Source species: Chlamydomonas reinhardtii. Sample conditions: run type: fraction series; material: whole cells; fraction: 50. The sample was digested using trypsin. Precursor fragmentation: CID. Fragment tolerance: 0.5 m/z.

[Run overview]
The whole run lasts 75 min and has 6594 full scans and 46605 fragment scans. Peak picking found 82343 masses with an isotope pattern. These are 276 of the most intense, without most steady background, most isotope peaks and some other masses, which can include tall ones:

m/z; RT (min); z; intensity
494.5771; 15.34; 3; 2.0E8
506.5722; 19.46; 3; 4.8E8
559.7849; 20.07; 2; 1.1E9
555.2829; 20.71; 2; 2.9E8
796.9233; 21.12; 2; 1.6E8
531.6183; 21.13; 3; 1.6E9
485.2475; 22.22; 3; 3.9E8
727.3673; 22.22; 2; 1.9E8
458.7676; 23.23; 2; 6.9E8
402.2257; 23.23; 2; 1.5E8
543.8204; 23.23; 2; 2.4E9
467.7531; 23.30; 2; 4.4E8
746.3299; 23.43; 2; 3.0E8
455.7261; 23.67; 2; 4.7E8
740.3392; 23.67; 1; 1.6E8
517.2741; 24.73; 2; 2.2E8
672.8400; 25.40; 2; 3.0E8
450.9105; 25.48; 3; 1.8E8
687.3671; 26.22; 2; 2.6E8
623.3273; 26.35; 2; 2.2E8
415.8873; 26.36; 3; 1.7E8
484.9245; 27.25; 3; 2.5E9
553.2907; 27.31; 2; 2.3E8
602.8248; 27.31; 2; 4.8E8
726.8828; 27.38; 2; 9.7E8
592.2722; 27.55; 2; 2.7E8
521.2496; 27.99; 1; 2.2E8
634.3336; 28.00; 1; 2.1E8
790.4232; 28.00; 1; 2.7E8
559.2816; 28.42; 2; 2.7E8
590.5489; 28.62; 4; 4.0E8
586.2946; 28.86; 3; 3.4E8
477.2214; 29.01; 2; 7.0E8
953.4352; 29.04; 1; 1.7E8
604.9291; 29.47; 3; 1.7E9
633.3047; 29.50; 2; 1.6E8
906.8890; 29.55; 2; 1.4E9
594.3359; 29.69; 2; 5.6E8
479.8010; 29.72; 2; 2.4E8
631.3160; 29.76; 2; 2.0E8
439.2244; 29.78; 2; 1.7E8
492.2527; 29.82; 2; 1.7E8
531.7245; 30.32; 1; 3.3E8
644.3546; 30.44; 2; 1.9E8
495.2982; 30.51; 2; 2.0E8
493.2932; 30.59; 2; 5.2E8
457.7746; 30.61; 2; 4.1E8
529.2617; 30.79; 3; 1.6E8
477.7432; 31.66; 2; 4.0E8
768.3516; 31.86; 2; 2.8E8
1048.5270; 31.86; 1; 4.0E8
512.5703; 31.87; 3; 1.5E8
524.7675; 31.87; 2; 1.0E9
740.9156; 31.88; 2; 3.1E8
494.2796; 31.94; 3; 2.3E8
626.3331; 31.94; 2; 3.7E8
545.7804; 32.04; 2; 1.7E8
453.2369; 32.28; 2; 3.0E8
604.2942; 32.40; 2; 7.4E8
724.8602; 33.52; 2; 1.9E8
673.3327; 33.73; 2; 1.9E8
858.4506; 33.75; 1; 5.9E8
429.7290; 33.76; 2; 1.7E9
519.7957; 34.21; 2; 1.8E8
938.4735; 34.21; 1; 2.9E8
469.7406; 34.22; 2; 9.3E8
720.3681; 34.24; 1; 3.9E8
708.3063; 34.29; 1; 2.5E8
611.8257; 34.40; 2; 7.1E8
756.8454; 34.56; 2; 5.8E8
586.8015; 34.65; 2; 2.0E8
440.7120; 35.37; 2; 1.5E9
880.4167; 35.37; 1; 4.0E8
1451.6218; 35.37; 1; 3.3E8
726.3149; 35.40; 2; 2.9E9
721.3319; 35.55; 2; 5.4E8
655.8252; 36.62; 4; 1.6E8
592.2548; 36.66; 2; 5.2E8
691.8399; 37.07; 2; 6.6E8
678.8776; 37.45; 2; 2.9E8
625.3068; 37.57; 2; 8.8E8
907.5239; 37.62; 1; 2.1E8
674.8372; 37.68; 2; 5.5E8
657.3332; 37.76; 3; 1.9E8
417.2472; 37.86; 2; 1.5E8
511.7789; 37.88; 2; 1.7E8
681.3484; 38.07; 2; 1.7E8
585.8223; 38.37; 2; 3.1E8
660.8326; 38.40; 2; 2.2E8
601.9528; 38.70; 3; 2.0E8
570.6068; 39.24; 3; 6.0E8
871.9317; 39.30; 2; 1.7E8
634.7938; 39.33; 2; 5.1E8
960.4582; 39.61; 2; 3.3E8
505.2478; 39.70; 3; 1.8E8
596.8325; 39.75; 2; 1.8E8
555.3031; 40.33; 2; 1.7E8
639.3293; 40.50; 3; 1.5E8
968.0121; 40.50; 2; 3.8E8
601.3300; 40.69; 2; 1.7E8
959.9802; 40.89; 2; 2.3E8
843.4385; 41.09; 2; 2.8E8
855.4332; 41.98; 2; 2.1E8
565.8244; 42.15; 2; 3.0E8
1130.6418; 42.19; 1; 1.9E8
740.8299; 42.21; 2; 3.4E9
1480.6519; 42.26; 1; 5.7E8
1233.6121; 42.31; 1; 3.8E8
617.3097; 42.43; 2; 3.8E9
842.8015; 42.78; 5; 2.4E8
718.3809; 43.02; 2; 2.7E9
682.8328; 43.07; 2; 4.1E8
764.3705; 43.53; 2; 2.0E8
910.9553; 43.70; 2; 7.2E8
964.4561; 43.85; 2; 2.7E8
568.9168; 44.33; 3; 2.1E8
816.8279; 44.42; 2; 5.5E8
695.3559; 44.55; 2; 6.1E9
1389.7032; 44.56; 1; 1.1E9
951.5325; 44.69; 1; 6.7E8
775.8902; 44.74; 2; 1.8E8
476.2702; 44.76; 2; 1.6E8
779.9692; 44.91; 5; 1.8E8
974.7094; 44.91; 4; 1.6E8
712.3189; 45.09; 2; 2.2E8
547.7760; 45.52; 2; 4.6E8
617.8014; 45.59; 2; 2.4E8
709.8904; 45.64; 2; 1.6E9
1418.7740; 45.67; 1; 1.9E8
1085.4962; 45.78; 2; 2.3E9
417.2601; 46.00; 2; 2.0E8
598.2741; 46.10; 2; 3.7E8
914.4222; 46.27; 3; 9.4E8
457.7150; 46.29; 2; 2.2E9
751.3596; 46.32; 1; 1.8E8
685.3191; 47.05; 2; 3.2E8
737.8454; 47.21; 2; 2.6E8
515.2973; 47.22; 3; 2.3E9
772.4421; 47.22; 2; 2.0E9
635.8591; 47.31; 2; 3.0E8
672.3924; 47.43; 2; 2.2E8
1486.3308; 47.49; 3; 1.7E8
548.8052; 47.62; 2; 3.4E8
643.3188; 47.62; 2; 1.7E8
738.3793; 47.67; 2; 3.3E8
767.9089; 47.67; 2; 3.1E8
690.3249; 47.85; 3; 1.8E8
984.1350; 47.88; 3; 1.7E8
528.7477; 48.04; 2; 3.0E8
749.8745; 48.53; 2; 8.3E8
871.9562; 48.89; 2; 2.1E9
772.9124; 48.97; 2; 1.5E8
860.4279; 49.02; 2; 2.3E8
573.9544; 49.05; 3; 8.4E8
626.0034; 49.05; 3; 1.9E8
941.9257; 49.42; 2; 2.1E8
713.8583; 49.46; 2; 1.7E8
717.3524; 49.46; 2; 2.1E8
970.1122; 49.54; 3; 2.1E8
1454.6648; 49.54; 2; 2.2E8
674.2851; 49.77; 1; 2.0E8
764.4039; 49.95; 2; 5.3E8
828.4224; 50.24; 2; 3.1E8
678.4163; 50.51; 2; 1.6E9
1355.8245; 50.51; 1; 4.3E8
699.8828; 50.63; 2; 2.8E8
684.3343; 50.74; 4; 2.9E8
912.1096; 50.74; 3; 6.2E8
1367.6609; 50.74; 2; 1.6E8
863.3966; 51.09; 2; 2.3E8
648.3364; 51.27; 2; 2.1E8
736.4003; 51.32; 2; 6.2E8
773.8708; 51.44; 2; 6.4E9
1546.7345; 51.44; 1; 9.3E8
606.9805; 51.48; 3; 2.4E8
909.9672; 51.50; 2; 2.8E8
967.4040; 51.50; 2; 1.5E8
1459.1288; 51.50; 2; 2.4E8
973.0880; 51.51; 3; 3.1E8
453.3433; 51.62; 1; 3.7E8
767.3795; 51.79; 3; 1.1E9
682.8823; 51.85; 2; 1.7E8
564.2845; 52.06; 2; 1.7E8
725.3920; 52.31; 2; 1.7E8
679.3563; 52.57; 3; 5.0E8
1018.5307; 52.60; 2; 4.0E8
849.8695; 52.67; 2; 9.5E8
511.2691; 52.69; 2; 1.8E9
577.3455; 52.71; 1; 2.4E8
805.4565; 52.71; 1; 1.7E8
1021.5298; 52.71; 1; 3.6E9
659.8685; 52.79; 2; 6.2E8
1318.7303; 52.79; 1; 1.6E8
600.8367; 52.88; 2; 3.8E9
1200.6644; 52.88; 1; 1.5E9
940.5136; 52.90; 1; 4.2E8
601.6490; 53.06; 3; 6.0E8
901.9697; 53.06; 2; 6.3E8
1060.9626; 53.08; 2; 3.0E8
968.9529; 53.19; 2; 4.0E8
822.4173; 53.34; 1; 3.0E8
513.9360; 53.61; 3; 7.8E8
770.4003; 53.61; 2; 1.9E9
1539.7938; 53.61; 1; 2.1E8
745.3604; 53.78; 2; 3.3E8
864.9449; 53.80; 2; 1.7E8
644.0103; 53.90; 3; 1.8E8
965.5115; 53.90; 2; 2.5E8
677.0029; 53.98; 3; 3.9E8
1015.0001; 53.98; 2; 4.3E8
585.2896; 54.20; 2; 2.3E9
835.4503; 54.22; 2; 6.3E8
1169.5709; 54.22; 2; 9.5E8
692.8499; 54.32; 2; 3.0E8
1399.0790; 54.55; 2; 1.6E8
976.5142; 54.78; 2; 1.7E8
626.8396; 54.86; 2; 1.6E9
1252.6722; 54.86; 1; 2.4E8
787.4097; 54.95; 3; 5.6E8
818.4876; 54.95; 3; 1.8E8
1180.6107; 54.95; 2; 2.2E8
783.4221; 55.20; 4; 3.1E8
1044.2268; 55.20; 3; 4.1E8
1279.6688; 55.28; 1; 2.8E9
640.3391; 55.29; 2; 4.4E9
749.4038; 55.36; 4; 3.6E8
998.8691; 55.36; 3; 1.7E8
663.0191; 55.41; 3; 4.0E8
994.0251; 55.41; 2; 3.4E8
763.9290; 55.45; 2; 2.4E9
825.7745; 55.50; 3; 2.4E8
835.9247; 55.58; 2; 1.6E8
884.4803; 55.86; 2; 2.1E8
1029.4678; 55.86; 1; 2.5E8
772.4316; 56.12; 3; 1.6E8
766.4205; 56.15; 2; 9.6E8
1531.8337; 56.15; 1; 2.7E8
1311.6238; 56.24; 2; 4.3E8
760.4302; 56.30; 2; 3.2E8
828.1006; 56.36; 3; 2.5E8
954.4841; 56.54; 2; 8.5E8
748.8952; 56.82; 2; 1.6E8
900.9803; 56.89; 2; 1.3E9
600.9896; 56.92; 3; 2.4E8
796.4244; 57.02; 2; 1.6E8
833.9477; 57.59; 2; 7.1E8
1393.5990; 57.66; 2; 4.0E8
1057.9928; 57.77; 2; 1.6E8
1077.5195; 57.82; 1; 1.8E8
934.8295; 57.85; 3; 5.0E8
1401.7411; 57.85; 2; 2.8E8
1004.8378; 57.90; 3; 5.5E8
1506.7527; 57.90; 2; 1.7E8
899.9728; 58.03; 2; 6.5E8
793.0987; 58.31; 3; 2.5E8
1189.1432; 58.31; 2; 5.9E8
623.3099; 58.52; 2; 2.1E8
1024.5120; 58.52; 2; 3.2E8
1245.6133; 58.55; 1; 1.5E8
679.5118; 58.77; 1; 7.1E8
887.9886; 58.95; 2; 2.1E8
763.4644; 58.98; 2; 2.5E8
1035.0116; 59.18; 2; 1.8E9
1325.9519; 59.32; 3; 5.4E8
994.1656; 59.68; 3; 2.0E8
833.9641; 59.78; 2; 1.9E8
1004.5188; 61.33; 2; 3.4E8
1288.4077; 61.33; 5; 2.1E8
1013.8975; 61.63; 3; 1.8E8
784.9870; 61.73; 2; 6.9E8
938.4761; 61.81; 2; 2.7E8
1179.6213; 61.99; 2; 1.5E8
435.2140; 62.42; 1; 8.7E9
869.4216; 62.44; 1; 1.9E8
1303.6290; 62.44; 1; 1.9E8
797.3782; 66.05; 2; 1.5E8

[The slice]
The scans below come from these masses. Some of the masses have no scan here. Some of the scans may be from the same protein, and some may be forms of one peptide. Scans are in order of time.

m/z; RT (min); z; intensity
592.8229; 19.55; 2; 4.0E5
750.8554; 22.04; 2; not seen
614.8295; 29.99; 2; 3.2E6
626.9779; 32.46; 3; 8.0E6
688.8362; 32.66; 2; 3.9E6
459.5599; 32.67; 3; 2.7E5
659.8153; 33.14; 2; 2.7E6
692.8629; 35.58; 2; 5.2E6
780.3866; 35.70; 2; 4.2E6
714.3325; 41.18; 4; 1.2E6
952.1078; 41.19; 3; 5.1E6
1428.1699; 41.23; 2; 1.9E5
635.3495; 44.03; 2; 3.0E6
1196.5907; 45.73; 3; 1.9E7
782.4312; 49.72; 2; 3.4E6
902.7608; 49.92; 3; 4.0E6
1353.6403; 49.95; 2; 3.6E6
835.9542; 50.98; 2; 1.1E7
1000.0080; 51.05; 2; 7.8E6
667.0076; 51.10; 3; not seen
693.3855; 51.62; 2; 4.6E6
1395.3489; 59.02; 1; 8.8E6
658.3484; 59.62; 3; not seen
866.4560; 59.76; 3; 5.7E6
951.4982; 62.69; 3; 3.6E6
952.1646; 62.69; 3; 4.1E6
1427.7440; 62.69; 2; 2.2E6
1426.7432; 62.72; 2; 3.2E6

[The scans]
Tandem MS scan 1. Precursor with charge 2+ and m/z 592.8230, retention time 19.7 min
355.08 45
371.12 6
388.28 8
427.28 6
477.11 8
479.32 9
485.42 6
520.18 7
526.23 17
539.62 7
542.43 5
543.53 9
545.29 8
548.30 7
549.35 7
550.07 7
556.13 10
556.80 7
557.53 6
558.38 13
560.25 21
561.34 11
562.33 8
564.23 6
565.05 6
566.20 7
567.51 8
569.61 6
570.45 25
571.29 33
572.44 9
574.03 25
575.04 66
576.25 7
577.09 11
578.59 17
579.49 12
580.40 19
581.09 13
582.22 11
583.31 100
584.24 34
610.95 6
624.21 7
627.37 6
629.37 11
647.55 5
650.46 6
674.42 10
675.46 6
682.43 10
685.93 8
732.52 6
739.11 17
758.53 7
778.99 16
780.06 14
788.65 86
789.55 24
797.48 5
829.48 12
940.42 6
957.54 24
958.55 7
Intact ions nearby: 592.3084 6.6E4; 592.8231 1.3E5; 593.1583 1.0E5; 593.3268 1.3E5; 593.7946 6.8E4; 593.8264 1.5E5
Assignments: [(388.28, "y4"), (558.38, "y6"), (629.37, "y7"), (758.53, "y8"), (829.48, "y9"), (957.54, "y10"), (479.32, "y10(2+)"), (543.53, "y11(2+)"), (427.28, "b4"), (556.13, "b5"), (627.37, "b6"), (797.48, "b8"), (940.42, "y10-NH3"), (958.55, "y10 13C")]
Shortlist: {"VQQAEAAVAAAR": "very high, 99%"}

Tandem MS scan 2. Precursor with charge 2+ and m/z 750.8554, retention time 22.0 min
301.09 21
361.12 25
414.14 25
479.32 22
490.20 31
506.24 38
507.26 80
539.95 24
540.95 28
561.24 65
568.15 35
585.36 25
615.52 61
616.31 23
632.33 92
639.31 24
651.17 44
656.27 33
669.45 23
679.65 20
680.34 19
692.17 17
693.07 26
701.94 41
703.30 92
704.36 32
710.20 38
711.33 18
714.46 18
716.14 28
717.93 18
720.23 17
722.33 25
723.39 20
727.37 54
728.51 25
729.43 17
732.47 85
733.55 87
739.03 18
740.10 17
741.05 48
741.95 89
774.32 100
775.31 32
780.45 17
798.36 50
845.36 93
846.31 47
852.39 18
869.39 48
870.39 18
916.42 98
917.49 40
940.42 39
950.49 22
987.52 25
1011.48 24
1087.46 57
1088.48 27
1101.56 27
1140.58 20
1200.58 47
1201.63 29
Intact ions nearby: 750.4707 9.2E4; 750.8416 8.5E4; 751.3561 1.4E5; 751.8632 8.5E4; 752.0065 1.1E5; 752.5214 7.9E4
Assignments: [(361.12, "y3"), (490.20, "y4"), (561.24, "y5"), (632.33, "y6"), (703.30, "y7"), (774.32, "y8"), (845.36, "y9"), (916.42, "y10"), (987.52, "y11"), (1101.56, "y12"), (615.52, "y13(2+)"), (585.36, "b6"), (656.27, "b7"), (727.37, "b8"), (798.36, "b9"), (869.39, "b10"), (940.42, "b11"), (1011.48, "b12"), (1140.58, "b13"), (639.31, "b7-NH3"), (852.39, "b10-NH3"), (741.95, "precursor-H2O(2+)"), (704.36, "y7 13C"), (728.51, "b8 13C"), (775.31, "y8 13C"), (846.31, "y9 13C"), (870.39, "b10 13C"), (917.49, "y10 13C")]
Shortlist: {"AAEQNAAAAAAAEGER": "very high, 99%"}

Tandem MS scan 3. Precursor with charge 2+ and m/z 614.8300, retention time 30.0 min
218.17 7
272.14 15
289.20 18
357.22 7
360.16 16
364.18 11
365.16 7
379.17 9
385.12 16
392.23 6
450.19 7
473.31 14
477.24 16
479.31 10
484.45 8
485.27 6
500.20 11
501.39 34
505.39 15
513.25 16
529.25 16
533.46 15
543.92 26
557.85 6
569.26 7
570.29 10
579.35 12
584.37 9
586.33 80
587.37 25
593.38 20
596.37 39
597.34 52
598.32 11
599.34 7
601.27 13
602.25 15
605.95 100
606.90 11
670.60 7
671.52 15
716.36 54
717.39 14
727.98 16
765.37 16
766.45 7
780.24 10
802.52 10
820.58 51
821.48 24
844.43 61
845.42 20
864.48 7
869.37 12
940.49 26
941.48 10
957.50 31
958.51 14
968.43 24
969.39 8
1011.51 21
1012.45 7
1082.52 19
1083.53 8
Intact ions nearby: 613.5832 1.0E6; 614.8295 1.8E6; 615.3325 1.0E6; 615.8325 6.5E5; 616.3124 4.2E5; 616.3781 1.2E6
Assignments: [(218.17, "y2"), (289.20, "y3"), (360.16, "y4"), (473.31, "y5"), (601.27, "y6"), (716.36, "y7"), (844.43, "y8"), (957.50, "y9"), (479.31, "y9(2+)"), (543.92, "y10(2+)"), (579.35, "y11(2+)"), (272.14, "b3"), (385.12, "b4"), (513.25, "b5"), (869.37, "b8"), (940.49, "b9"), (1011.51, "b10"), (1082.52, "b11"), (357.22, "a4"), (605.95, "precursor-H2O(2+)"), (717.39, "y7 13C"), (845.42, "y8 13C"), (941.48, "b9 13C"), (958.51, "y9 13C"), (1012.45, "b10 13C"), (1083.53, "b11 13C")]
Shortlist: {"AAELQDQLAAAK": "very high, 99%"}

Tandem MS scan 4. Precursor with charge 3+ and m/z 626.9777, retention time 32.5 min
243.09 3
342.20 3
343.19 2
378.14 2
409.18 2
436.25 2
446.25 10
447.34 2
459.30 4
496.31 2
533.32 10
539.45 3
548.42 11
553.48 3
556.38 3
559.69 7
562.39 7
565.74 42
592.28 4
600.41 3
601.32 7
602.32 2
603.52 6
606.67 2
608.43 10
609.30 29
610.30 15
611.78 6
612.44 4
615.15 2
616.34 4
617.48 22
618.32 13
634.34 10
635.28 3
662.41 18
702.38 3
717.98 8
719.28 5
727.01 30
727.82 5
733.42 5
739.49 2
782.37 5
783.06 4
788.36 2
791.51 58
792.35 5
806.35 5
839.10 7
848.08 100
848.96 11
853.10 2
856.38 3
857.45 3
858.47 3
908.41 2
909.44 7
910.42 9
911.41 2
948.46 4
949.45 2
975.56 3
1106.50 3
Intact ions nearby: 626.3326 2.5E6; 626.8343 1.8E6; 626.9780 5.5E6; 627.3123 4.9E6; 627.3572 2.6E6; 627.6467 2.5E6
Assignments: [(562.39, "y9(2+)"), (611.78, "y10(2+)"), (662.41, "y11(2+)"), (727.01, "y12(2+)"), (791.51, "y13(2+)"), (848.08, "y14(2+)"), (565.74, "y14(3+)"), (556.38, "b5"), (788.36, "b14(2+)"), (853.10, "b15(2+)")]
Shortlist: {"ALLEETVDEHSHTLER": "very high, 98%"}

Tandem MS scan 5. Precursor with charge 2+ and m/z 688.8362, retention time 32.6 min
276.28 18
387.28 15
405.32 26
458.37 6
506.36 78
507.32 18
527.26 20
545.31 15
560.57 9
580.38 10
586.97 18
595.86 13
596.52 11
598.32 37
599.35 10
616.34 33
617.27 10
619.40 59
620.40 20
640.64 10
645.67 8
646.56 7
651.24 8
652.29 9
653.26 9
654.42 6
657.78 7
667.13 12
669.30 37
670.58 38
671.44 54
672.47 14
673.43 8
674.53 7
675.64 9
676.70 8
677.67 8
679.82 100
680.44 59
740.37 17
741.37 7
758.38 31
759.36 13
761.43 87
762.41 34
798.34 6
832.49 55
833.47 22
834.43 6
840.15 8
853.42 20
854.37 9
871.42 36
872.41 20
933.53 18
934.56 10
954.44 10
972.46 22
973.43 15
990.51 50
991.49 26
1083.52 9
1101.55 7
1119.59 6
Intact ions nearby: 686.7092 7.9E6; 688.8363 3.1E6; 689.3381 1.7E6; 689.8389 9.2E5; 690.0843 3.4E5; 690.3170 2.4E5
Assignments: [(276.28, "y2"), (405.32, "y3"), (506.36, "y4"), (619.40, "y5"), (761.43, "y7"), (832.49, "y8"), (933.53, "y9"), (990.51, "y10"), (1119.59, "y11"), (560.57, "y11(2+)"), (595.86, "y12(2+)"), (653.26, "y13(2+)"), (545.31, "b6"), (616.34, "b7"), (758.38, "b9"), (871.42, "b10"), (972.46, "b11"), (458.37, "y9-H2O(2+)"), (527.26, "b6-H2O"), (598.32, "b7-H2O"), (669.30, "b8-H2O"), (740.37, "b9-H2O"), (853.42, "b10-H2O"), (954.44, "b11-H2O"), (1083.52, "b12-H2O"), (387.28, "b4 or y3-H2O"), (679.82, "precursor-H2O(2+)"), (507.32, "y4 13C"), (599.35, "b7-H2O 13C"), (617.27, "b7 13C"), (620.40, "y5 13C"), (759.36, "b9 13C"), (762.41, "y7 13C"), (833.47, "y8 13C"), (854.37, "b10-H2O 13C"), (872.41, "b10 13C"), (934.56, "y9 13C"), (973.43, "b11 13C"), (991.49, "y10 13C")]
Shortlist: {"ADAEGTAAALTETR": "very high, 99%"}

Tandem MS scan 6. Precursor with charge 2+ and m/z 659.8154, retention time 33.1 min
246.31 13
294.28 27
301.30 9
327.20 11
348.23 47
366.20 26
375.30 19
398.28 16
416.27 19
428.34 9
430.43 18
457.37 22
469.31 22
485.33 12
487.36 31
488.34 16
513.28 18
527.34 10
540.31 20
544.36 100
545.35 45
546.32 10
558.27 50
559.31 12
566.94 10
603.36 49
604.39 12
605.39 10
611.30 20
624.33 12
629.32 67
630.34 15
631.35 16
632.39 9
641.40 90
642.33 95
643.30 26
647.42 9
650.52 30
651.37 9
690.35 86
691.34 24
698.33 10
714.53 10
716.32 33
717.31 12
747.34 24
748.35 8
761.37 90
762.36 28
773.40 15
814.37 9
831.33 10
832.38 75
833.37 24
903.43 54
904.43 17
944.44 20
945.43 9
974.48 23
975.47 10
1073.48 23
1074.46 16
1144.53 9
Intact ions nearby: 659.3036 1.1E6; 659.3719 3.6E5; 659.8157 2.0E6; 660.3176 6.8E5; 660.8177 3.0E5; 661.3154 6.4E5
Assignments: [(246.31, "y2"), (375.30, "y3"), (488.34, "y4"), (603.36, "y5"), (690.35, "y6"), (761.37, "y7"), (832.38, "y8"), (903.43, "y9"), (974.48, "y10"), (566.94, "y12(2+)"), (416.27, "b5"), (487.36, "b6"), (558.27, "b7"), (629.32, "b8"), (716.32, "b9"), (831.33, "b10"), (944.44, "b11"), (1073.48, "b12"), (1144.53, "b13"), (327.20, "b4-H2O"), (469.31, "b6-H2O"), (540.31, "b7-H2O"), (611.30, "b8-H2O"), (698.33, "b9-H2O"), (650.52, "precursor-H2O(2+)"), (559.31, "b7 13C"), (604.39, "y5 13C"), (630.34, "b8 13C"), (691.34, "y6 13C"), (717.31, "b9 13C"), (762.36, "y7 13C"), (833.37, "y8 13C"), (904.43, "y9 13C"), (945.43, "b11 13C"), (975.47, "y10 13C"), (1074.46, "b12 13C")]
Shortlist: {"DASAAAAASDLEAR": "very high, 99%"}

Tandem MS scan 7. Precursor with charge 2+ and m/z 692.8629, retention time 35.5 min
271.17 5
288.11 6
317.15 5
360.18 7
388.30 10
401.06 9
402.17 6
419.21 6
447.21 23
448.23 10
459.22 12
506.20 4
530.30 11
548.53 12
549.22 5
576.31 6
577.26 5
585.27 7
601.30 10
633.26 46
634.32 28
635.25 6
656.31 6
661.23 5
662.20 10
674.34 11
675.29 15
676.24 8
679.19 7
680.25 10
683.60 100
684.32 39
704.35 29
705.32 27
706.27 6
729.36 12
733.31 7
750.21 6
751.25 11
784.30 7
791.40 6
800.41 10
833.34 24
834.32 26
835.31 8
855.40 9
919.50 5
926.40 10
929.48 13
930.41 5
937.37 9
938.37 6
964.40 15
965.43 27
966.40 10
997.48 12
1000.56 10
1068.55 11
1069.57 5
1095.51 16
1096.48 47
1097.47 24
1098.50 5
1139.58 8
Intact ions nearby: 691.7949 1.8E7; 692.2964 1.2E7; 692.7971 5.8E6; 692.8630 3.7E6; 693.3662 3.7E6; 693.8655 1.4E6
Assignments: [(317.15, "y3"), (388.30, "y4"), (459.22, "y5"), (530.30, "y6"), (601.30, "y7"), (729.36, "y8"), (800.41, "y9"), (929.48, "y10"), (1000.56, "y11"), (585.27, "b6"), (656.31, "b7"), (784.30, "b8"), (855.40, "b9"), (926.40, "b10"), (997.48, "b11"), (1068.55, "b12"), (1139.58, "b13"), (1096.48, "y12-NH3"), (683.60, "precursor-H2O(2+)"), (930.41, "y10 13C"), (1069.57, "b12 13C"), (1097.47, "y12-NH3 13C")]
Shortlist: {"AAELAEAQAAAAAAR": "very high, 99%"}

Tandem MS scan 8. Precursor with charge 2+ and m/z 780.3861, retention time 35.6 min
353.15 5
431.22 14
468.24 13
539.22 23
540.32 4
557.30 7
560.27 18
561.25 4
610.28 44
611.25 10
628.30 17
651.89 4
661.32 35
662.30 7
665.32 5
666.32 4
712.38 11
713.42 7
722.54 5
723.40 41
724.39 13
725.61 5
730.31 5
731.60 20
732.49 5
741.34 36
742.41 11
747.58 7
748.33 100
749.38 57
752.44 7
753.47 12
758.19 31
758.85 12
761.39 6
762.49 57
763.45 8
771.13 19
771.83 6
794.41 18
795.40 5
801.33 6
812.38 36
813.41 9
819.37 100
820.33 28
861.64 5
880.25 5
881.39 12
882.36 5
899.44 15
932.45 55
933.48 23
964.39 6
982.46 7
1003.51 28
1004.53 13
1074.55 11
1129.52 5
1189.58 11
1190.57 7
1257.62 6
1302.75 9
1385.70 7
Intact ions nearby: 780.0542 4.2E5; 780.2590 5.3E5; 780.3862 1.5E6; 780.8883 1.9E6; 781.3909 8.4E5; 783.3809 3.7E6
Assignments: [(431.22, "y3"), (560.27, "y4"), (661.32, "y5"), (748.33, "y6"), (819.37, "y7"), (932.45, "y8"), (1003.51, "y9"), (1074.55, "y10"), (1189.58, "y11"), (1302.75, "y12"), (651.89, "y12(2+)"), (557.30, "b5"), (628.30, "b6"), (741.34, "b7"), (812.38, "b8"), (899.44, "b9"), (1129.52, "b11"), (1257.62, "b12"), (1385.70, "b13"), (730.31, "y6-H2O"), (801.33, "y7-H2O"), (353.15, "b3-H2O"), (468.24, "b4-H2O"), (539.22, "b5-H2O"), (610.28, "b6-H2O"), (723.40, "b7-H2O"), (794.41, "b8-H2O"), (881.39, "b9-H2O"), (982.46, "b10-H2O"), (771.13, "precursor-H2O(2+)"), (561.25, "y4 13C"), (662.30, "y5 13C"), (742.41, "b7 13C"), (749.38, "y6 13C"), (813.41, "b8 13C"), (820.33, "y7 13C"), (933.48, "y8 13C"), (1004.53, "y9 13C"), (1190.57, "y11 13C")]
Shortlist: {"EQLDAALASTEQQR": "very high, 99%"}

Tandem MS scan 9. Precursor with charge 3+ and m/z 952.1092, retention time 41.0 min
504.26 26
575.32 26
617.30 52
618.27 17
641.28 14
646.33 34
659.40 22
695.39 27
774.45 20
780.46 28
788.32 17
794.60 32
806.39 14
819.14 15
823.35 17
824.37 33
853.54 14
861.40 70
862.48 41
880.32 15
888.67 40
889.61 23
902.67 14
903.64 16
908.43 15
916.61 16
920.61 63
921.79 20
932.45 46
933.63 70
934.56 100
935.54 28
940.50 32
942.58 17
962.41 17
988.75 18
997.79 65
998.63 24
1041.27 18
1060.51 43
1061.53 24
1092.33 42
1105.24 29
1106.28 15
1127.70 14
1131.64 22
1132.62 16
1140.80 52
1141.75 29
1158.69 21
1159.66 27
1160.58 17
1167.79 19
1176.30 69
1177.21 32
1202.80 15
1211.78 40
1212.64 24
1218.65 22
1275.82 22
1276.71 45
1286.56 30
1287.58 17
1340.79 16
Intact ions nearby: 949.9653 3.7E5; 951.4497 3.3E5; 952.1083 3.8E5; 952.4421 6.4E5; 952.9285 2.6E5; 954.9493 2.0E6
Assignments: [(504.26, "y4"), (575.32, "y5"), (646.33, "y6"), (774.45, "y7"), (861.40, "y8"), (932.45, "y9"), (1060.51, "y10"), (1131.64, "y11"), (1218.65, "y12"), (1092.33, "y21(2+)"), (1127.70, "y22(2+)"), (962.41, "b19(2+)"), (997.79, "b20(2+)"), (1041.27, "b21(2+)"), (1105.24, "b22(2+)"), (1140.80, "b23(2+)"), (1176.30, "b24(2+)"), (1211.78, "b25(2+)"), (1340.79, "b27(2+)"), (853.54, "b17-H2O(2+)"), (1202.80, "b25-H2O(2+)"), (1061.53, "y10 13C"), (1132.62, "y11 13C")]
Shortlist: {"LSEAEAAGAEAHEQLESAQASQAAAEER": "very high, 99%"}

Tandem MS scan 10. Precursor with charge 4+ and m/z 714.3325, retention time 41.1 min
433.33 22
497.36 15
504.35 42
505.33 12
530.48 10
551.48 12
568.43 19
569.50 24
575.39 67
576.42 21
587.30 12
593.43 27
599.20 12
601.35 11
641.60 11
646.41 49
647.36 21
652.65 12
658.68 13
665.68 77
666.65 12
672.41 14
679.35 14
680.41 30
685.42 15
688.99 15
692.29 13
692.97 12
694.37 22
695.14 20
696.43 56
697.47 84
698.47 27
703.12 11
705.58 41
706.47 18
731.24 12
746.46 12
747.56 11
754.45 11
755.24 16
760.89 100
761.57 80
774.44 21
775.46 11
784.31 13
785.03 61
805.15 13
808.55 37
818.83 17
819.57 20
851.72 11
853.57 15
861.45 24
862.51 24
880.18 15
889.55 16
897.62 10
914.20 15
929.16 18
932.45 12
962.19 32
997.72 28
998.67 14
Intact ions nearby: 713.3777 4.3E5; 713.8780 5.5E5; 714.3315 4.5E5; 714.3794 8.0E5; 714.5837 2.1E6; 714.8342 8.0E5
The same neutral mass as scan 9, at another charge and at about the same time. The peaks in common include that scan's b19(2+), b20(2+), y4, y5, y6, y7, y8 and y9.
Assignments: [(433.33, "y3"), (504.35, "y4"), (575.39, "y5"), (646.41, "y6"), (774.44, "y7"), (861.45, "y8"), (932.45, "y9"), (731.24, "y14(2+)"), (601.35, "b6"), (672.41, "b7"), (569.50, "b12(2+)"), (754.45, "b15(2+)"), (962.19, "b19(2+)"), (997.72, "b20(2+)"), (505.33, "y4 13C"), (576.42, "y5 13C"), (647.36, "y6 13C"), (775.46, "y7 13C")]
Shortlist: {"LSEAEAAGAEAHEQLESAQASQAAAEER": "very high, 99%"}

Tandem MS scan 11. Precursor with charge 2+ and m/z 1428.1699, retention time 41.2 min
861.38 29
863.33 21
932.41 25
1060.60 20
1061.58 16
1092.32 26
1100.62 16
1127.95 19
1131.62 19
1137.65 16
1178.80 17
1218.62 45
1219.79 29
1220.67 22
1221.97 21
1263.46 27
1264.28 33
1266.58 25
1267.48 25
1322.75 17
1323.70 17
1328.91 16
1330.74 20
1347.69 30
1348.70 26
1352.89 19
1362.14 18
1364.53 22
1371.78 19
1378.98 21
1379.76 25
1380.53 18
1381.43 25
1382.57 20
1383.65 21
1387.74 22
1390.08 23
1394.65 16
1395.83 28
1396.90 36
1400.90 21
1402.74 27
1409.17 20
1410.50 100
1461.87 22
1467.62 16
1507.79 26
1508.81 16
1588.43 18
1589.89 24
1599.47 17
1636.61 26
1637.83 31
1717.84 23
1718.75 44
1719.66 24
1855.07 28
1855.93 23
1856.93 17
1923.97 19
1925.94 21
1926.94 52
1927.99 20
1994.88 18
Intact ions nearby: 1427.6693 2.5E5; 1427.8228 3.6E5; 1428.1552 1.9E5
Against scan 9, the neutral mass is about 1.02 Da heavier. Recurring here: that scan's y8, y9, y10, y11 and y12.
Assignments: [(861.38, "y8"), (932.41, "y9"), (1060.60, "y10"), (1131.62, "y11"), (1218.62, "y12"), (1347.69, "y13"), (1589.89, "y15"), (1718.75, "y16"), (1926.94, "y18"), (1371.78, "y27(2+)"), (1137.65, "b12"), (1266.58, "b13"), (1395.83, "b14"), (1637.83, "b16"), (1923.97, "b19"), (1994.88, "b20"), (1330.74, "y13-NH3"), (1061.58, "y10 13C"), (1219.79, "y12 13C"), (1348.70, "y13 13C"), (1719.66, "y16 13C"), (1927.99, "y18 13C")]
Shortlist: {"LSEAEAAGAEAHEQ(+0.98)LESAQASQAAAEER": "low, 55%", "LSEAEAAGAEAHEQLESAQ(+0.98)ASQAAAEER": "very low, 25%", "LSEAEAAGAEAHEQLESAQASQAAAEER picked at isotope +1": "very low, 10%"}
Deamidation and a 13C precursor both add about 1 Da.

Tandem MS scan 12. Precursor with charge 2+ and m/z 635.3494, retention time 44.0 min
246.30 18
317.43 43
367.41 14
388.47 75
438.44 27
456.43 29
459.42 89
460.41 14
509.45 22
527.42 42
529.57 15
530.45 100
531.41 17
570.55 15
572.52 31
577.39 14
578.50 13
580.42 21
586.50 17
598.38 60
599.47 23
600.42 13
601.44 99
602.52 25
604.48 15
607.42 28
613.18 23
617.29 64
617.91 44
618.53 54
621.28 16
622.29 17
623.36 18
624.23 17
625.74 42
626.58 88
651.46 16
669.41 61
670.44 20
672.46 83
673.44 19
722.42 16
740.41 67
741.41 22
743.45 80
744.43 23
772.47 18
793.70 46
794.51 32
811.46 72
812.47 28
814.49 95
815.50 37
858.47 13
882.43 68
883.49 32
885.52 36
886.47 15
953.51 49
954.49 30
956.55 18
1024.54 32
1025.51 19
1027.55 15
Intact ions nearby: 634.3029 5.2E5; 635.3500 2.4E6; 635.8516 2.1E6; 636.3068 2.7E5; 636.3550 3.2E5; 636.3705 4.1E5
Assignments: [(246.30, "y2"), (459.42, "y5"), (530.45, "y6"), (601.44, "y7"), (672.46, "y8"), (743.45, "y9"), (814.49, "y10"), (885.52, "y11"), (956.55, "y12"), (1027.55, "y13"), (456.43, "b5"), (527.42, "b6"), (598.38, "b7"), (669.41, "b8"), (740.41, "b9"), (811.46, "b10"), (882.43, "b11"), (953.51, "b12"), (1024.54, "b13"), (580.42, "b7-H2O"), (651.46, "b8-H2O"), (722.42, "b9-H2O"), (626.58, "precursor-H2O(2+)"), (460.41, "y5 13C"), (531.41, "y6 13C"), (599.47, "b7 13C"), (602.52, "y7 13C"), (670.44, "b8 13C"), (673.44, "y8 13C"), (741.41, "b9 13C"), (744.43, "y9 13C"), (812.47, "b10 13C"), (815.50, "y10 13C"), (883.49, "b11 13C"), (886.47, "y11 13C"), (954.49, "b12 13C"), (1025.51, "b13 13C")]
Shortlist: {"ELAAAAAAAAAAAAR": "very high, 99%"}

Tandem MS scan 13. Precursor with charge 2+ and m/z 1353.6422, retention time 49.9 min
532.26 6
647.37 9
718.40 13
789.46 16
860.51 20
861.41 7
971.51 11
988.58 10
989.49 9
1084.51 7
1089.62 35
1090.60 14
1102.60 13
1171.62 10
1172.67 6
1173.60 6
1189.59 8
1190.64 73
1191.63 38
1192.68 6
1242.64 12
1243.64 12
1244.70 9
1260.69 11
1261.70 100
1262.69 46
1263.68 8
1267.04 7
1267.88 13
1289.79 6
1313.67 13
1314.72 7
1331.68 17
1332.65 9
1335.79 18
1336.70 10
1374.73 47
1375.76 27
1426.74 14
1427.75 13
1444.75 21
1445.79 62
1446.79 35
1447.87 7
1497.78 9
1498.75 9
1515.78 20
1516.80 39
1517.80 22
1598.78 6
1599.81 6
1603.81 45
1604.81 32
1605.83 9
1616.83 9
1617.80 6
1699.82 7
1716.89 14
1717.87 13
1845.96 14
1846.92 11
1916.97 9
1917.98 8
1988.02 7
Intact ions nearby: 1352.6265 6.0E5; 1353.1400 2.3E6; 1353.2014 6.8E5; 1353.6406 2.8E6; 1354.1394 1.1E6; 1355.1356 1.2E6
Assignments: [(532.26, "y5"), (647.37, "y6"), (718.40, "y7"), (789.46, "y8"), (988.58, "y10"), (1089.62, "y11"), (1190.64, "y12"), (1261.70, "y13"), (1374.73, "y14"), (1445.79, "y15"), (1516.80, "y16"), (1603.81, "y17"), (1716.89, "y18"), (989.49, "b10"), (1102.60, "b11"), (1189.59, "b12"), (1260.69, "b13"), (1331.68, "b14"), (1444.75, "b15"), (1515.78, "b16"), (1616.83, "b17"), (1916.97, "b20"), (1988.02, "b21"), (1084.51, "b11-H2O"), (1171.62, "b12-H2O"), (1242.64, "b13-H2O"), (1313.67, "b14-H2O"), (1426.74, "b15-H2O"), (1497.78, "b16-H2O"), (1498.75, "b16-NH3"), (1598.78, "b17-H2O"), (860.51, "y9 or b9"), (971.51, "y10-NH3 or b10-H2O"), (1243.64, "b13-NH3 or y13-H2O"), (1845.96, "y19 or b19"), (1090.60, "y11 13C"), (1191.63, "y12 13C"), (1262.69, "y13 13C"), (1332.65, "b14 13C"), (1375.76, "y14 13C"), (1446.79, "y15 13C"), (1517.80, "y16 13C"), (1604.81, "y17 13C"), (1617.80, "b17 13C"), (1917.98, "b20 13C")]
Shortlist: {"AAASAAQC(+57.02)EELSAALATTQAAADEQGAK picked at isotope +1": "very high, 99%"}

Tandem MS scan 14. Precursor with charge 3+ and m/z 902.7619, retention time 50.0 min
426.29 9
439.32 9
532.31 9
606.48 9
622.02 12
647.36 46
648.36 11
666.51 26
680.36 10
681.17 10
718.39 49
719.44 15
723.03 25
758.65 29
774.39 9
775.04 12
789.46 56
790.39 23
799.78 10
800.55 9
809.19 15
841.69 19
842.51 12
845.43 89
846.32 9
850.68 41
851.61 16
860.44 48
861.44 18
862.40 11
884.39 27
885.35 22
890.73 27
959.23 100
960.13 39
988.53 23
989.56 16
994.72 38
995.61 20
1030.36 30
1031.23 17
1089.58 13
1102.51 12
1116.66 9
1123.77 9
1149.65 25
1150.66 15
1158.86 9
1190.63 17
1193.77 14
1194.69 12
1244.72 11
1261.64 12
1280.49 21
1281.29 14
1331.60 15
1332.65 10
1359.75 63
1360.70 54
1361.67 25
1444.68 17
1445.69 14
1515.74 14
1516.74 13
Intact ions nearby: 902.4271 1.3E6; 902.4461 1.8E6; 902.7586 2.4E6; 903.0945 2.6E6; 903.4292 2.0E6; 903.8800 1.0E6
Assignments: [(532.31, "y5"), (647.36, "y6"), (718.39, "y7"), (789.46, "y8"), (988.53, "y10"), (1089.58, "y11"), (1190.63, "y12"), (1261.64, "y13"), (1102.51, "b11"), (1331.60, "b14"), (666.51, "b14(2+)"), (1444.68, "b15"), (723.03, "b15(2+)"), (1515.74, "b16"), (758.65, "b16(2+)"), (809.19, "b17(2+)"), (959.23, "b20(2+)"), (994.72, "b21(2+)"), (1030.36, "b22(2+)"), (860.44, "y9 or b9"), (1244.72, "b26(2+) or y13-NH3"), (648.36, "y6 13C"), (719.44, "y7 13C"), (790.39, "y8 13C"), (989.56, "y10 13C"), (1332.65, "b14 13C")]
Shortlist: {"AAASAAQC(+57.02)EELSAALATTQAAADEQGAK picked at isotope +1": "very high, 99%"}

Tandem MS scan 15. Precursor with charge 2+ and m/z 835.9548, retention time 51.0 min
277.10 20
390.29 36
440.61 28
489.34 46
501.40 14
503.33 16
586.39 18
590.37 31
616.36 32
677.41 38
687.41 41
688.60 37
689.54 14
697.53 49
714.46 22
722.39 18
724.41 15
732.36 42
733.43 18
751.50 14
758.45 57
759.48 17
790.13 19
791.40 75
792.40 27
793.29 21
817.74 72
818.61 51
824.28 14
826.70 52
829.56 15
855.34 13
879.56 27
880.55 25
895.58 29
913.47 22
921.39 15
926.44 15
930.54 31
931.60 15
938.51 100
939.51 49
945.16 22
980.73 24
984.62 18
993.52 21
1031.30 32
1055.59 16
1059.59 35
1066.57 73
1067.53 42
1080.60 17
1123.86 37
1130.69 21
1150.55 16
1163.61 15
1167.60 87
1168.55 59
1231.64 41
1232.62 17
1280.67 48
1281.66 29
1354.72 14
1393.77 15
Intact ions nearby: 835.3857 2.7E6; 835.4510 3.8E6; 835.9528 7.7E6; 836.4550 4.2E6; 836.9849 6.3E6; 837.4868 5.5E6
Assignments: [(501.40, "y5"), (616.36, "y6"), (687.41, "y7"), (758.45, "y8"), (829.56, "y9"), (930.54, "y10"), (1059.59, "y11"), (1130.69, "y12"), (1231.64, "y13"), (984.62, "b11"), (1055.59, "b12"), (1354.72, "b15"), (724.41, "b8-NH3"), (895.58, "b10-H2O"), (913.47, "b10 or y10-NH3"), (826.70, "precursor-H2O(2+)"), (759.48, "y8 13C"), (931.60, "y10 13C"), (1232.62, "y13 13C")]
Shortlist: {"LAAAITAETAAADLAAAR": "very high, 99%"}

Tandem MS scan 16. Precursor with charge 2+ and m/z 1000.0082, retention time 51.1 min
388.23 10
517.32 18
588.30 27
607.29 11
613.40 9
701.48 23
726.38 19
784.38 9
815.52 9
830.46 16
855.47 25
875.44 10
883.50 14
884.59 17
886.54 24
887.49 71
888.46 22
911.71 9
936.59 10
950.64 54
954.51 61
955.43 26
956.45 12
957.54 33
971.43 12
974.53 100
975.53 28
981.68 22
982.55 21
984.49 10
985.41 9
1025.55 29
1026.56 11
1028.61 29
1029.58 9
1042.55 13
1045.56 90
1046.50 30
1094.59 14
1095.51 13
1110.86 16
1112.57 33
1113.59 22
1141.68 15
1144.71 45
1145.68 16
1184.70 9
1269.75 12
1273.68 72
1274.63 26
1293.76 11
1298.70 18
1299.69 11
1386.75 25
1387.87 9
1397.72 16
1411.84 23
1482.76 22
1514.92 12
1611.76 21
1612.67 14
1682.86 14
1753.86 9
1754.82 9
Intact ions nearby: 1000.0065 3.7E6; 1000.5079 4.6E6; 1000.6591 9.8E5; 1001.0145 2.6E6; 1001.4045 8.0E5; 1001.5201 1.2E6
Assignments: [(388.23, "y4"), (517.32, "y5"), (588.30, "y6"), (701.48, "y7"), (830.46, "y8"), (887.49, "y9"), (974.53, "y10"), (1045.56, "y11"), (1144.71, "y12"), (1273.68, "y13"), (1386.75, "y14"), (1514.92, "y15"), (613.40, "b7"), (726.38, "b8"), (855.47, "b9"), (954.51, "b10"), (1025.55, "b11"), (1112.57, "b12"), (1298.70, "b14"), (1411.84, "b15"), (1482.76, "b16"), (1611.76, "b17"), (1682.86, "b18"), (1753.86, "b19"), (936.59, "b10-H2O"), (1094.59, "b12-H2O"), (888.46, "y9 13C"), (955.43, "b10 13C"), (975.53, "y10 13C"), (1026.56, "b11 13C"), (1046.50, "y11 13C"), (1113.59, "b12 13C"), (1145.68, "y12 13C"), (1274.63, "y13 13C"), (1299.69, "b14 13C"), (1387.87, "y14 13C"), (1612.67, "b17 13C"), (1754.82, "b19 13C")]
Shortlist: {"AAAAEAQLEVASGELAEAAAR": "very high, 99%"}

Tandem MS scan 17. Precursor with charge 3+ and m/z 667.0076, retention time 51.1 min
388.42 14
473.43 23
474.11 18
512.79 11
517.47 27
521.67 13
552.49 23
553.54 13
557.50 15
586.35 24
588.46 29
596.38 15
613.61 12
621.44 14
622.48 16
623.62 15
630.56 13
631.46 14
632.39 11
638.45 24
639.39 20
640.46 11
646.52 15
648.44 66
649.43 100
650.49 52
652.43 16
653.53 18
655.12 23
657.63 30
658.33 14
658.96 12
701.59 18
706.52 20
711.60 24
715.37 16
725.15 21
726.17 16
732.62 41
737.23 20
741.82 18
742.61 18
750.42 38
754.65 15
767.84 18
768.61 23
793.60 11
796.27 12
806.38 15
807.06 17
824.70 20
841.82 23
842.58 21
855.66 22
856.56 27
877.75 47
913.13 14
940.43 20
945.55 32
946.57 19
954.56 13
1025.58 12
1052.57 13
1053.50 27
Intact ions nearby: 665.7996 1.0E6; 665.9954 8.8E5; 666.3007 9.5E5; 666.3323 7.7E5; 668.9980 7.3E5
Same neutral mass as scan 16, in a different charge state and at about the same time. The peaks in common include that scan's b9, b10, b11, y4, y5, y6 and y7.
Assignments: [(388.42, "y4"), (517.47, "y5"), (588.46, "y6"), (701.59, "y7"), (793.60, "y16(2+)"), (855.66, "b9"), (954.56, "b10"), (1025.58, "b11"), (706.52, "b15(2+)"), (877.75, "b19(2+)"), (913.13, "b20(2+)")]
Shortlist: {"AAAAEAQLEVASGELAEAAAR": "high, 90%"}

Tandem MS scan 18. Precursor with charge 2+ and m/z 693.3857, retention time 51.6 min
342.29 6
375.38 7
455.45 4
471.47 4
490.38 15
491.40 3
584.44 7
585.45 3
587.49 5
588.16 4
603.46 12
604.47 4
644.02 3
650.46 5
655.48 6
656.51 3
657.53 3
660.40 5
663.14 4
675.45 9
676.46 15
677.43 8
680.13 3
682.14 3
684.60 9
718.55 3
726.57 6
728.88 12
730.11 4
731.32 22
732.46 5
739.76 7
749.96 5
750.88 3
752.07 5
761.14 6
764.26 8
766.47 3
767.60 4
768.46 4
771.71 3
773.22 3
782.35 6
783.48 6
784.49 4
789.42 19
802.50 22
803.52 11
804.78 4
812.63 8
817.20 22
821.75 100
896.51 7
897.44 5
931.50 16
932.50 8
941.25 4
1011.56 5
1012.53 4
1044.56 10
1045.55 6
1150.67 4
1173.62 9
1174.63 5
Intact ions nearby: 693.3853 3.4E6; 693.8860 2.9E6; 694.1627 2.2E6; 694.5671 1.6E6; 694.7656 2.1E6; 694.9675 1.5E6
Assignments: [(375.38, "y3"), (490.38, "y4"), (603.46, "y5"), (731.32, "y6"), (802.50, "y7"), (931.50, "y8"), (1044.56, "y9"), (1173.62, "y10"), (342.29, "b3"), (455.45, "b4"), (584.44, "b5"), (655.48, "b6"), (783.48, "b7"), (896.51, "b8"), (1011.56, "b9"), (766.47, "b7-NH3"), (684.60, "precursor-H2O(2+)"), (491.40, "y4 13C"), (604.47, "y5 13C"), (656.51, "b6 13C"), (732.46, "y6 13C"), (803.52, "y7 13C"), (897.44, "b8 13C"), (932.50, "y8 13C"), (1045.55, "y9 13C"), (1174.63, "y10 13C")]
Shortlist: {"VLELEAQLDSLR": "very high, 99%"}

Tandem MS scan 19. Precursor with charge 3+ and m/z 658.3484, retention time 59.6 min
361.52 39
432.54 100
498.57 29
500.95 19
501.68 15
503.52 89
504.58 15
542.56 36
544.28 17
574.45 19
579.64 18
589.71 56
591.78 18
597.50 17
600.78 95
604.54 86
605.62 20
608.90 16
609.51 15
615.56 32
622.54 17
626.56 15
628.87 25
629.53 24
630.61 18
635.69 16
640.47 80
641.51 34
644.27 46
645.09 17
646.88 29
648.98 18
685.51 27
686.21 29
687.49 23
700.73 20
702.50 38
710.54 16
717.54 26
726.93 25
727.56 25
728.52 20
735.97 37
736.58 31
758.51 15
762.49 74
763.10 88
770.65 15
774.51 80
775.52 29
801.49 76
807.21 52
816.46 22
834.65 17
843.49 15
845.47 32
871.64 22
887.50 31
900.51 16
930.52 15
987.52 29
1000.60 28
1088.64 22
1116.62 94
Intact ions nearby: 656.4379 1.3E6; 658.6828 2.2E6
Assignments: [(361.52, "y3"), (432.54, "y4"), (604.54, "y6"), (717.54, "y7"), (774.51, "y8"), (845.47, "y9"), (544.28, "y11(2+)"), (579.64, "y12(2+)"), (644.27, "y13(2+)"), (700.73, "y14(2+)"), (574.45, "b6"), (687.49, "b7"), (816.46, "b8"), (887.50, "b9"), (1000.60, "b10"), (500.95, "b10(2+)"), (600.78, "b12(2+)"), (685.51, "b14(2+)"), (807.21, "b17(2+)"), (871.64, "b18(2+)"), (591.78, "b12-H2O(2+)"), (503.52, "y5 or b5"), (735.97, "y15(2+) or b15(2+)"), (605.62, "y6 13C"), (775.52, "y8 13C")]
Shortlist: {"STVQSALEALQAGLTAAEGR": "very high, 99%"}

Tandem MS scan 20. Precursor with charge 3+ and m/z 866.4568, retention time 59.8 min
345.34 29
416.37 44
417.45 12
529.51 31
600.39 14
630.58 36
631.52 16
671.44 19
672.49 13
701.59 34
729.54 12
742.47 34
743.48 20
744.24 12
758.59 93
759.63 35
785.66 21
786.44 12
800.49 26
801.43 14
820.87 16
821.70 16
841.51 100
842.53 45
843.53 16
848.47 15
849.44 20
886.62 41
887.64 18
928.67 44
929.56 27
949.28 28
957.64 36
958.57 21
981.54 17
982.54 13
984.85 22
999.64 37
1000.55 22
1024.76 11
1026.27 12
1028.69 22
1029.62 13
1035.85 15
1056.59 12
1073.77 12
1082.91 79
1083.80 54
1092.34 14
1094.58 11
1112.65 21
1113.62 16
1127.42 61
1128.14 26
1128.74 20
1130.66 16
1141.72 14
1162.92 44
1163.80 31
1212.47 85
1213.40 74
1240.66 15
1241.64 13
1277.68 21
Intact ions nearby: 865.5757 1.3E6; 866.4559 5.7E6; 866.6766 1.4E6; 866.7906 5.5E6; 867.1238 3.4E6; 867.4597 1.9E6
Assignments: [(345.34, "y3"), (416.37, "y4"), (529.51, "y5"), (630.58, "y6"), (701.59, "y7"), (758.59, "y8"), (886.62, "y9"), (957.64, "y10"), (1028.69, "y11"), (1141.72, "y12"), (928.67, "y19(2+)"), (600.39, "b7"), (671.44, "b8"), (742.47, "b9"), (841.51, "b10"), (1112.65, "b13"), (1240.66, "b14"), (785.66, "b17(2+)"), (949.28, "b21(2+)"), (984.85, "b22(2+)"), (1127.42, "b25(2+)"), (1162.92, "b26(2+)"), (1212.47, "b27(2+)"), (981.54, "b12-H2O"), (1094.58, "b13-H2O"), (1026.27, "b23-H2O(2+)"), (1082.91, "b24-H2O(2+)"), (999.64, "b12 or y21(2+)"), (417.45, "y4 13C"), (631.52, "y6 13C"), (759.63, "y8 13C"), (842.53, "b10 13C"), (887.64, "y9 13C"), (958.57, "y10 13C"), (982.54, "b12-H2O 13C"), (1029.62, "y11 13C"), (1113.62, "b13 13C"), (1241.64, "b14 13C")]
Shortlist: {"AAAADAEAAVSALQSELAAQGATLAAVR": "very high, 99%"}

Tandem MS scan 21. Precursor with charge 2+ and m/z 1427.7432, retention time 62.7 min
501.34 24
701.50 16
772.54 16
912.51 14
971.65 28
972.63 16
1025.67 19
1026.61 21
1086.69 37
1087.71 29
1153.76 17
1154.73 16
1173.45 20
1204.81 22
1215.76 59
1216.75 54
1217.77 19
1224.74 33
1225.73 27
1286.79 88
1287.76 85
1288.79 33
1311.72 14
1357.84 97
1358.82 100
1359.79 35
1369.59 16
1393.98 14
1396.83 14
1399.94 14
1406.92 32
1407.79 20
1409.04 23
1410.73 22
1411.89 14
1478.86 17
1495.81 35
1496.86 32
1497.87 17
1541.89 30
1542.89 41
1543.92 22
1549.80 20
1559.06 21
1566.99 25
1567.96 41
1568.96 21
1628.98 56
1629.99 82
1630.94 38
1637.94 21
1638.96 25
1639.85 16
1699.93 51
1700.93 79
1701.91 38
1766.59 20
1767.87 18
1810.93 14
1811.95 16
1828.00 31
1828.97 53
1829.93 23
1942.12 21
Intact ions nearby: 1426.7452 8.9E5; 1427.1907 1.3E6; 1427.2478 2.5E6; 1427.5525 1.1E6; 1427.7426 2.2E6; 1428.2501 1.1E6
Assignments: [(501.34, "y5"), (701.50, "y7"), (772.54, "y8"), (971.65, "y10"), (1086.69, "y11"), (1215.76, "y12"), (1286.79, "y13"), (1357.84, "y14"), (1541.89, "y16"), (1628.98, "y17"), (1699.93, "y18"), (1828.00, "y19"), (912.51, "b10"), (1025.67, "b11"), (1153.76, "b12"), (1224.74, "b13"), (1311.72, "b14"), (1495.81, "b16"), (1566.99, "b17"), (1637.94, "b18"), (1810.93, "y19-NH3"), (1406.92, "b15-H2O"), (1478.86, "b16-NH3"), (1549.80, "b17-NH3"), (1396.83, "a15"), (972.63, "y10 13C"), (1087.71, "y11 13C"), (1216.75, "y12 13C"), (1225.73, "b13 13C"), (1287.76, "y13 13C"), (1358.82, "y14 13C"), (1496.86, "b16 13C"), (1638.96, "b18 13C"), (1811.95, "y19-NH3 13C")]
Shortlist: {"AAAAEAQLADLQASLAAAEDQAATVAAALR picked at isotope +2": "high, 85%", "another sequence or form": "very low, 15%"}

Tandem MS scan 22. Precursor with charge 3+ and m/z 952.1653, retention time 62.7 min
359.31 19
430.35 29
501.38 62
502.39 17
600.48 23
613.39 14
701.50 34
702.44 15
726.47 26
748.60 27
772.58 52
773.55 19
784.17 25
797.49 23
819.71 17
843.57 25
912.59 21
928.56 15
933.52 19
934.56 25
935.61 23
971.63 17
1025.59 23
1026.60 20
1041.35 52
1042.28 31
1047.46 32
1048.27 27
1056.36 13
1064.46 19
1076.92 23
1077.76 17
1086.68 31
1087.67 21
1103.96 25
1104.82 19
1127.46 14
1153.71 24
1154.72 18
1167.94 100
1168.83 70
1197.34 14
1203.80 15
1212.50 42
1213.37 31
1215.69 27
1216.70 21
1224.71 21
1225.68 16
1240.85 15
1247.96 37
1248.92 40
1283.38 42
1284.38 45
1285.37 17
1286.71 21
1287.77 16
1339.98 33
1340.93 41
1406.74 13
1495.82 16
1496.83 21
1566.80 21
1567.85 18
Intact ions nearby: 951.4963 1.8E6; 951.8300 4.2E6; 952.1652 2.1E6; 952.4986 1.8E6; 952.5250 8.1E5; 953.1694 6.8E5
Assignments: [(359.31, "y3"), (430.35, "y4"), (501.38, "y5"), (600.48, "y6"), (701.50, "y7"), (772.58, "y8"), (843.57, "y9"), (971.63, "y10"), (1086.68, "y11"), (1215.69, "y12"), (1286.71, "y13"), (1064.46, "y22(2+)"), (613.39, "b7"), (726.47, "b8"), (797.49, "b9"), (912.59, "b10"), (1025.59, "b11"), (1153.71, "b12"), (1224.71, "b13"), (1495.82, "b16"), (748.60, "b16(2+)"), (1566.80, "b17"), (784.17, "b17(2+)"), (819.71, "b18(2+)"), (1041.35, "b22(2+)"), (1076.92, "b23(2+)"), (1127.46, "b24(2+)"), (1212.50, "b26(2+)"), (1247.96, "b27(2+)"), (1283.38, "b28(2+)"), (1339.98, "b29(2+)"), (1167.94, "b25-H2O(2+)"), (502.39, "y5 13C"), (702.44, "y7 13C"), (773.55, "y8 13C"), (1087.67, "y11 13C"), (1154.72, "b12 13C"), (1216.70, "y12 13C"), (1225.68, "b13 13C"), (1287.77, "y13 13C"), (1567.85, "b17 13C")]
Shortlist: {"AAAAEAQLADLQASLAAAEDQAATVAAALR picked at isotope +2": "high, 90%", "AAAAEAQLADLQASLAAAEDQ(+0.98)AATVAAALR picked at isotope +1": "very low, 5%"}
Deamidation and a 13C precursor both add about 1 Da.

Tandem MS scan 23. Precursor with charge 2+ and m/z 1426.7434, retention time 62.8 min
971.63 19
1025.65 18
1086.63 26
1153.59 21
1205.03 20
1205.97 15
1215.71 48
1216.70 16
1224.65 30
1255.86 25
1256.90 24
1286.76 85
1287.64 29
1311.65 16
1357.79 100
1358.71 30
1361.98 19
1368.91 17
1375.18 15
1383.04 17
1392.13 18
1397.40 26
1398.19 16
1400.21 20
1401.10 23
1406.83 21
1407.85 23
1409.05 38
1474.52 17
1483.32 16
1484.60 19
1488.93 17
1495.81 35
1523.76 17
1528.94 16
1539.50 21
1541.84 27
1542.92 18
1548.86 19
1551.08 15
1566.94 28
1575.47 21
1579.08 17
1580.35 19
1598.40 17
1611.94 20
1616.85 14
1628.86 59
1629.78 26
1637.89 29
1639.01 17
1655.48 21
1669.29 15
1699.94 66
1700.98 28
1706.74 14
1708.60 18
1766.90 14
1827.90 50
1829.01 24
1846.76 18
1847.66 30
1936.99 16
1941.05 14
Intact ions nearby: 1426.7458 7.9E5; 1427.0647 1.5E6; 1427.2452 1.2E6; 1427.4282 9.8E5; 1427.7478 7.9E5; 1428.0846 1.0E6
Assignments: [(971.63, "y10"), (1086.63, "y11"), (1215.71, "y12"), (1286.76, "y13"), (1357.79, "y14"), (1541.84, "y16"), (1628.86, "y17"), (1699.94, "y18"), (1827.90, "y19"), (1941.05, "y20"), (1025.65, "b11"), (1153.59, "b12"), (1224.65, "b13"), (1311.65, "b14"), (1495.81, "b16"), (1566.94, "b17"), (1637.89, "b18"), (1766.90, "b19"), (1406.83, "b15-H2O"), (1548.86, "b17-H2O"), (1216.70, "y12 13C"), (1287.64, "y13 13C"), (1358.71, "y14 13C"), (1542.92, "y16 13C"), (1629.78, "y17 13C"), (1639.01, "b18 13C"), (1700.98, "y18 13C"), (1829.01, "y19 13C")]
Shortlist: {"AAAAEAQLADLQASLAAAEDQAATVAAALR": "high, 90%"}

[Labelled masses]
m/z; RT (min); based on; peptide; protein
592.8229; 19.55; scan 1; VQQAEAAVAAAR; Uncharacterized protein (A0A2K3DKA0)
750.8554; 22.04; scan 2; AAEQNAAAAAAAEGER; Uncharacterized protein (A0A2K3DKA0)
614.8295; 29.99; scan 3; AAELQDQLAAAK; Uncharacterized protein (A0A2K3DKA0)
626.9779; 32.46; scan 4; ALLEETVDEHSHTLER; Uncharacterized protein (A0A2K3DKA0)
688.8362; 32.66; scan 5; ADAEGTAAALTETR; Uncharacterized protein (A0A2K3DKA0)
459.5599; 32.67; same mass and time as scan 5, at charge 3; ADAEGTAAALTETR; Uncharacterized protein (A0A2K3DKA0)
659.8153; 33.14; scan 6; DASAAAAASDLEAR; Uncharacterized protein (A0A2K3DKA0)
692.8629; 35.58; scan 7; AAELAEAQAAAAAAR; Uncharacterized protein (A0A2K3DKA0)
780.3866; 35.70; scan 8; EQLDAALASTEQQR; Uncharacterized protein (A0A2K3DKA0)
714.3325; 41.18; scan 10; LSEAEAAGAEAHEQLESAQASQAAAEER; Uncharacterized protein (A0A2K3DKA0)
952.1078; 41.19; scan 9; LSEAEAAGAEAHEQLESAQASQAAAEER; Uncharacterized protein (A0A2K3DKA0)
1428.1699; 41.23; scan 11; LSEAEAAGAEAHEQ(+0.98)LESAQASQAAAEER (uncertain); Uncharacterized protein (A0A2K3DKA0)
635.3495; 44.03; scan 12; ELAAAAAAAAAAAAR; Uncharacterized protein (A0A2K3DKA0)
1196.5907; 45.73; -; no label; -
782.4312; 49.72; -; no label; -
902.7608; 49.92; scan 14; AAASAAQC(+57.02)EELSAALATTQAAADEQGAK picked at isotope +1; Uncharacterized protein (A0A2K3DKA0)
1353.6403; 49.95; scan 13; AAASAAQC(+57.02)EELSAALATTQAAADEQGAK picked at isotope +1; Uncharacterized protein (A0A2K3DKA0)
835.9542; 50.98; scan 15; LAAAITAETAAADLAAAR; Uncharacterized protein (A0A2K3DKA0)
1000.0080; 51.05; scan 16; AAAAEAQLEVASGELAEAAAR; Uncharacterized protein (A0A2K3DKA0)
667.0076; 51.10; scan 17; AAAAEAQLEVASGELAEAAAR; Uncharacterized protein (A0A2K3DKA0)
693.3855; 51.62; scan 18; VLELEAQLDSLR; Uncharacterized protein (A0A2K3DKA0)
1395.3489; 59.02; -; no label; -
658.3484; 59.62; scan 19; STVQSALEALQAGLTAAEGR; Uncharacterized protein (A0A2K3DKA0)
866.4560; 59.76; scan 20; AAAADAEAAVSALQSELAAQGATLAAVR; Uncharacterized protein (A0A2K3DKA0)
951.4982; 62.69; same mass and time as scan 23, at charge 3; AAAAEAQLADLQASLAAAEDQAATVAAALR; Uncharacterized protein (A0A2K3DKA0)
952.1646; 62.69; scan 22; AAAAEAQLADLQASLAAAEDQAATVAAALR picked at isotope +2; Uncharacterized protein (A0A2K3DKA0)
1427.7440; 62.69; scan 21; AAAAEAQLADLQASLAAAEDQAATVAAALR picked at isotope +2; Uncharacterized protein (A0A2K3DKA0)
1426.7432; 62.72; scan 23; AAAAEAQLADLQASLAAAEDQAATVAAALR; Uncharacterized protein (A0A2K3DKA0)

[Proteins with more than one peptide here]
- Scans 1, 2, 3, 4, 5, 6, 7, 8, 9, 10, 11, 12, 13, 14, 15, 16, 17, 18, 19, 20, 21, 22 and 23: 17 peptides of Uncharacterized protein (CHLRE_07g336750v5, A0A2K3DKA0). These scans cover residues 1231-1258, 1266-1277, 1287-1330, 1347-1374, 1407-1434, 1459-1494, 1518-1561, 1581-1600, 1620-1634, 1676-1701 and 1727-1758 of its 3869 residues.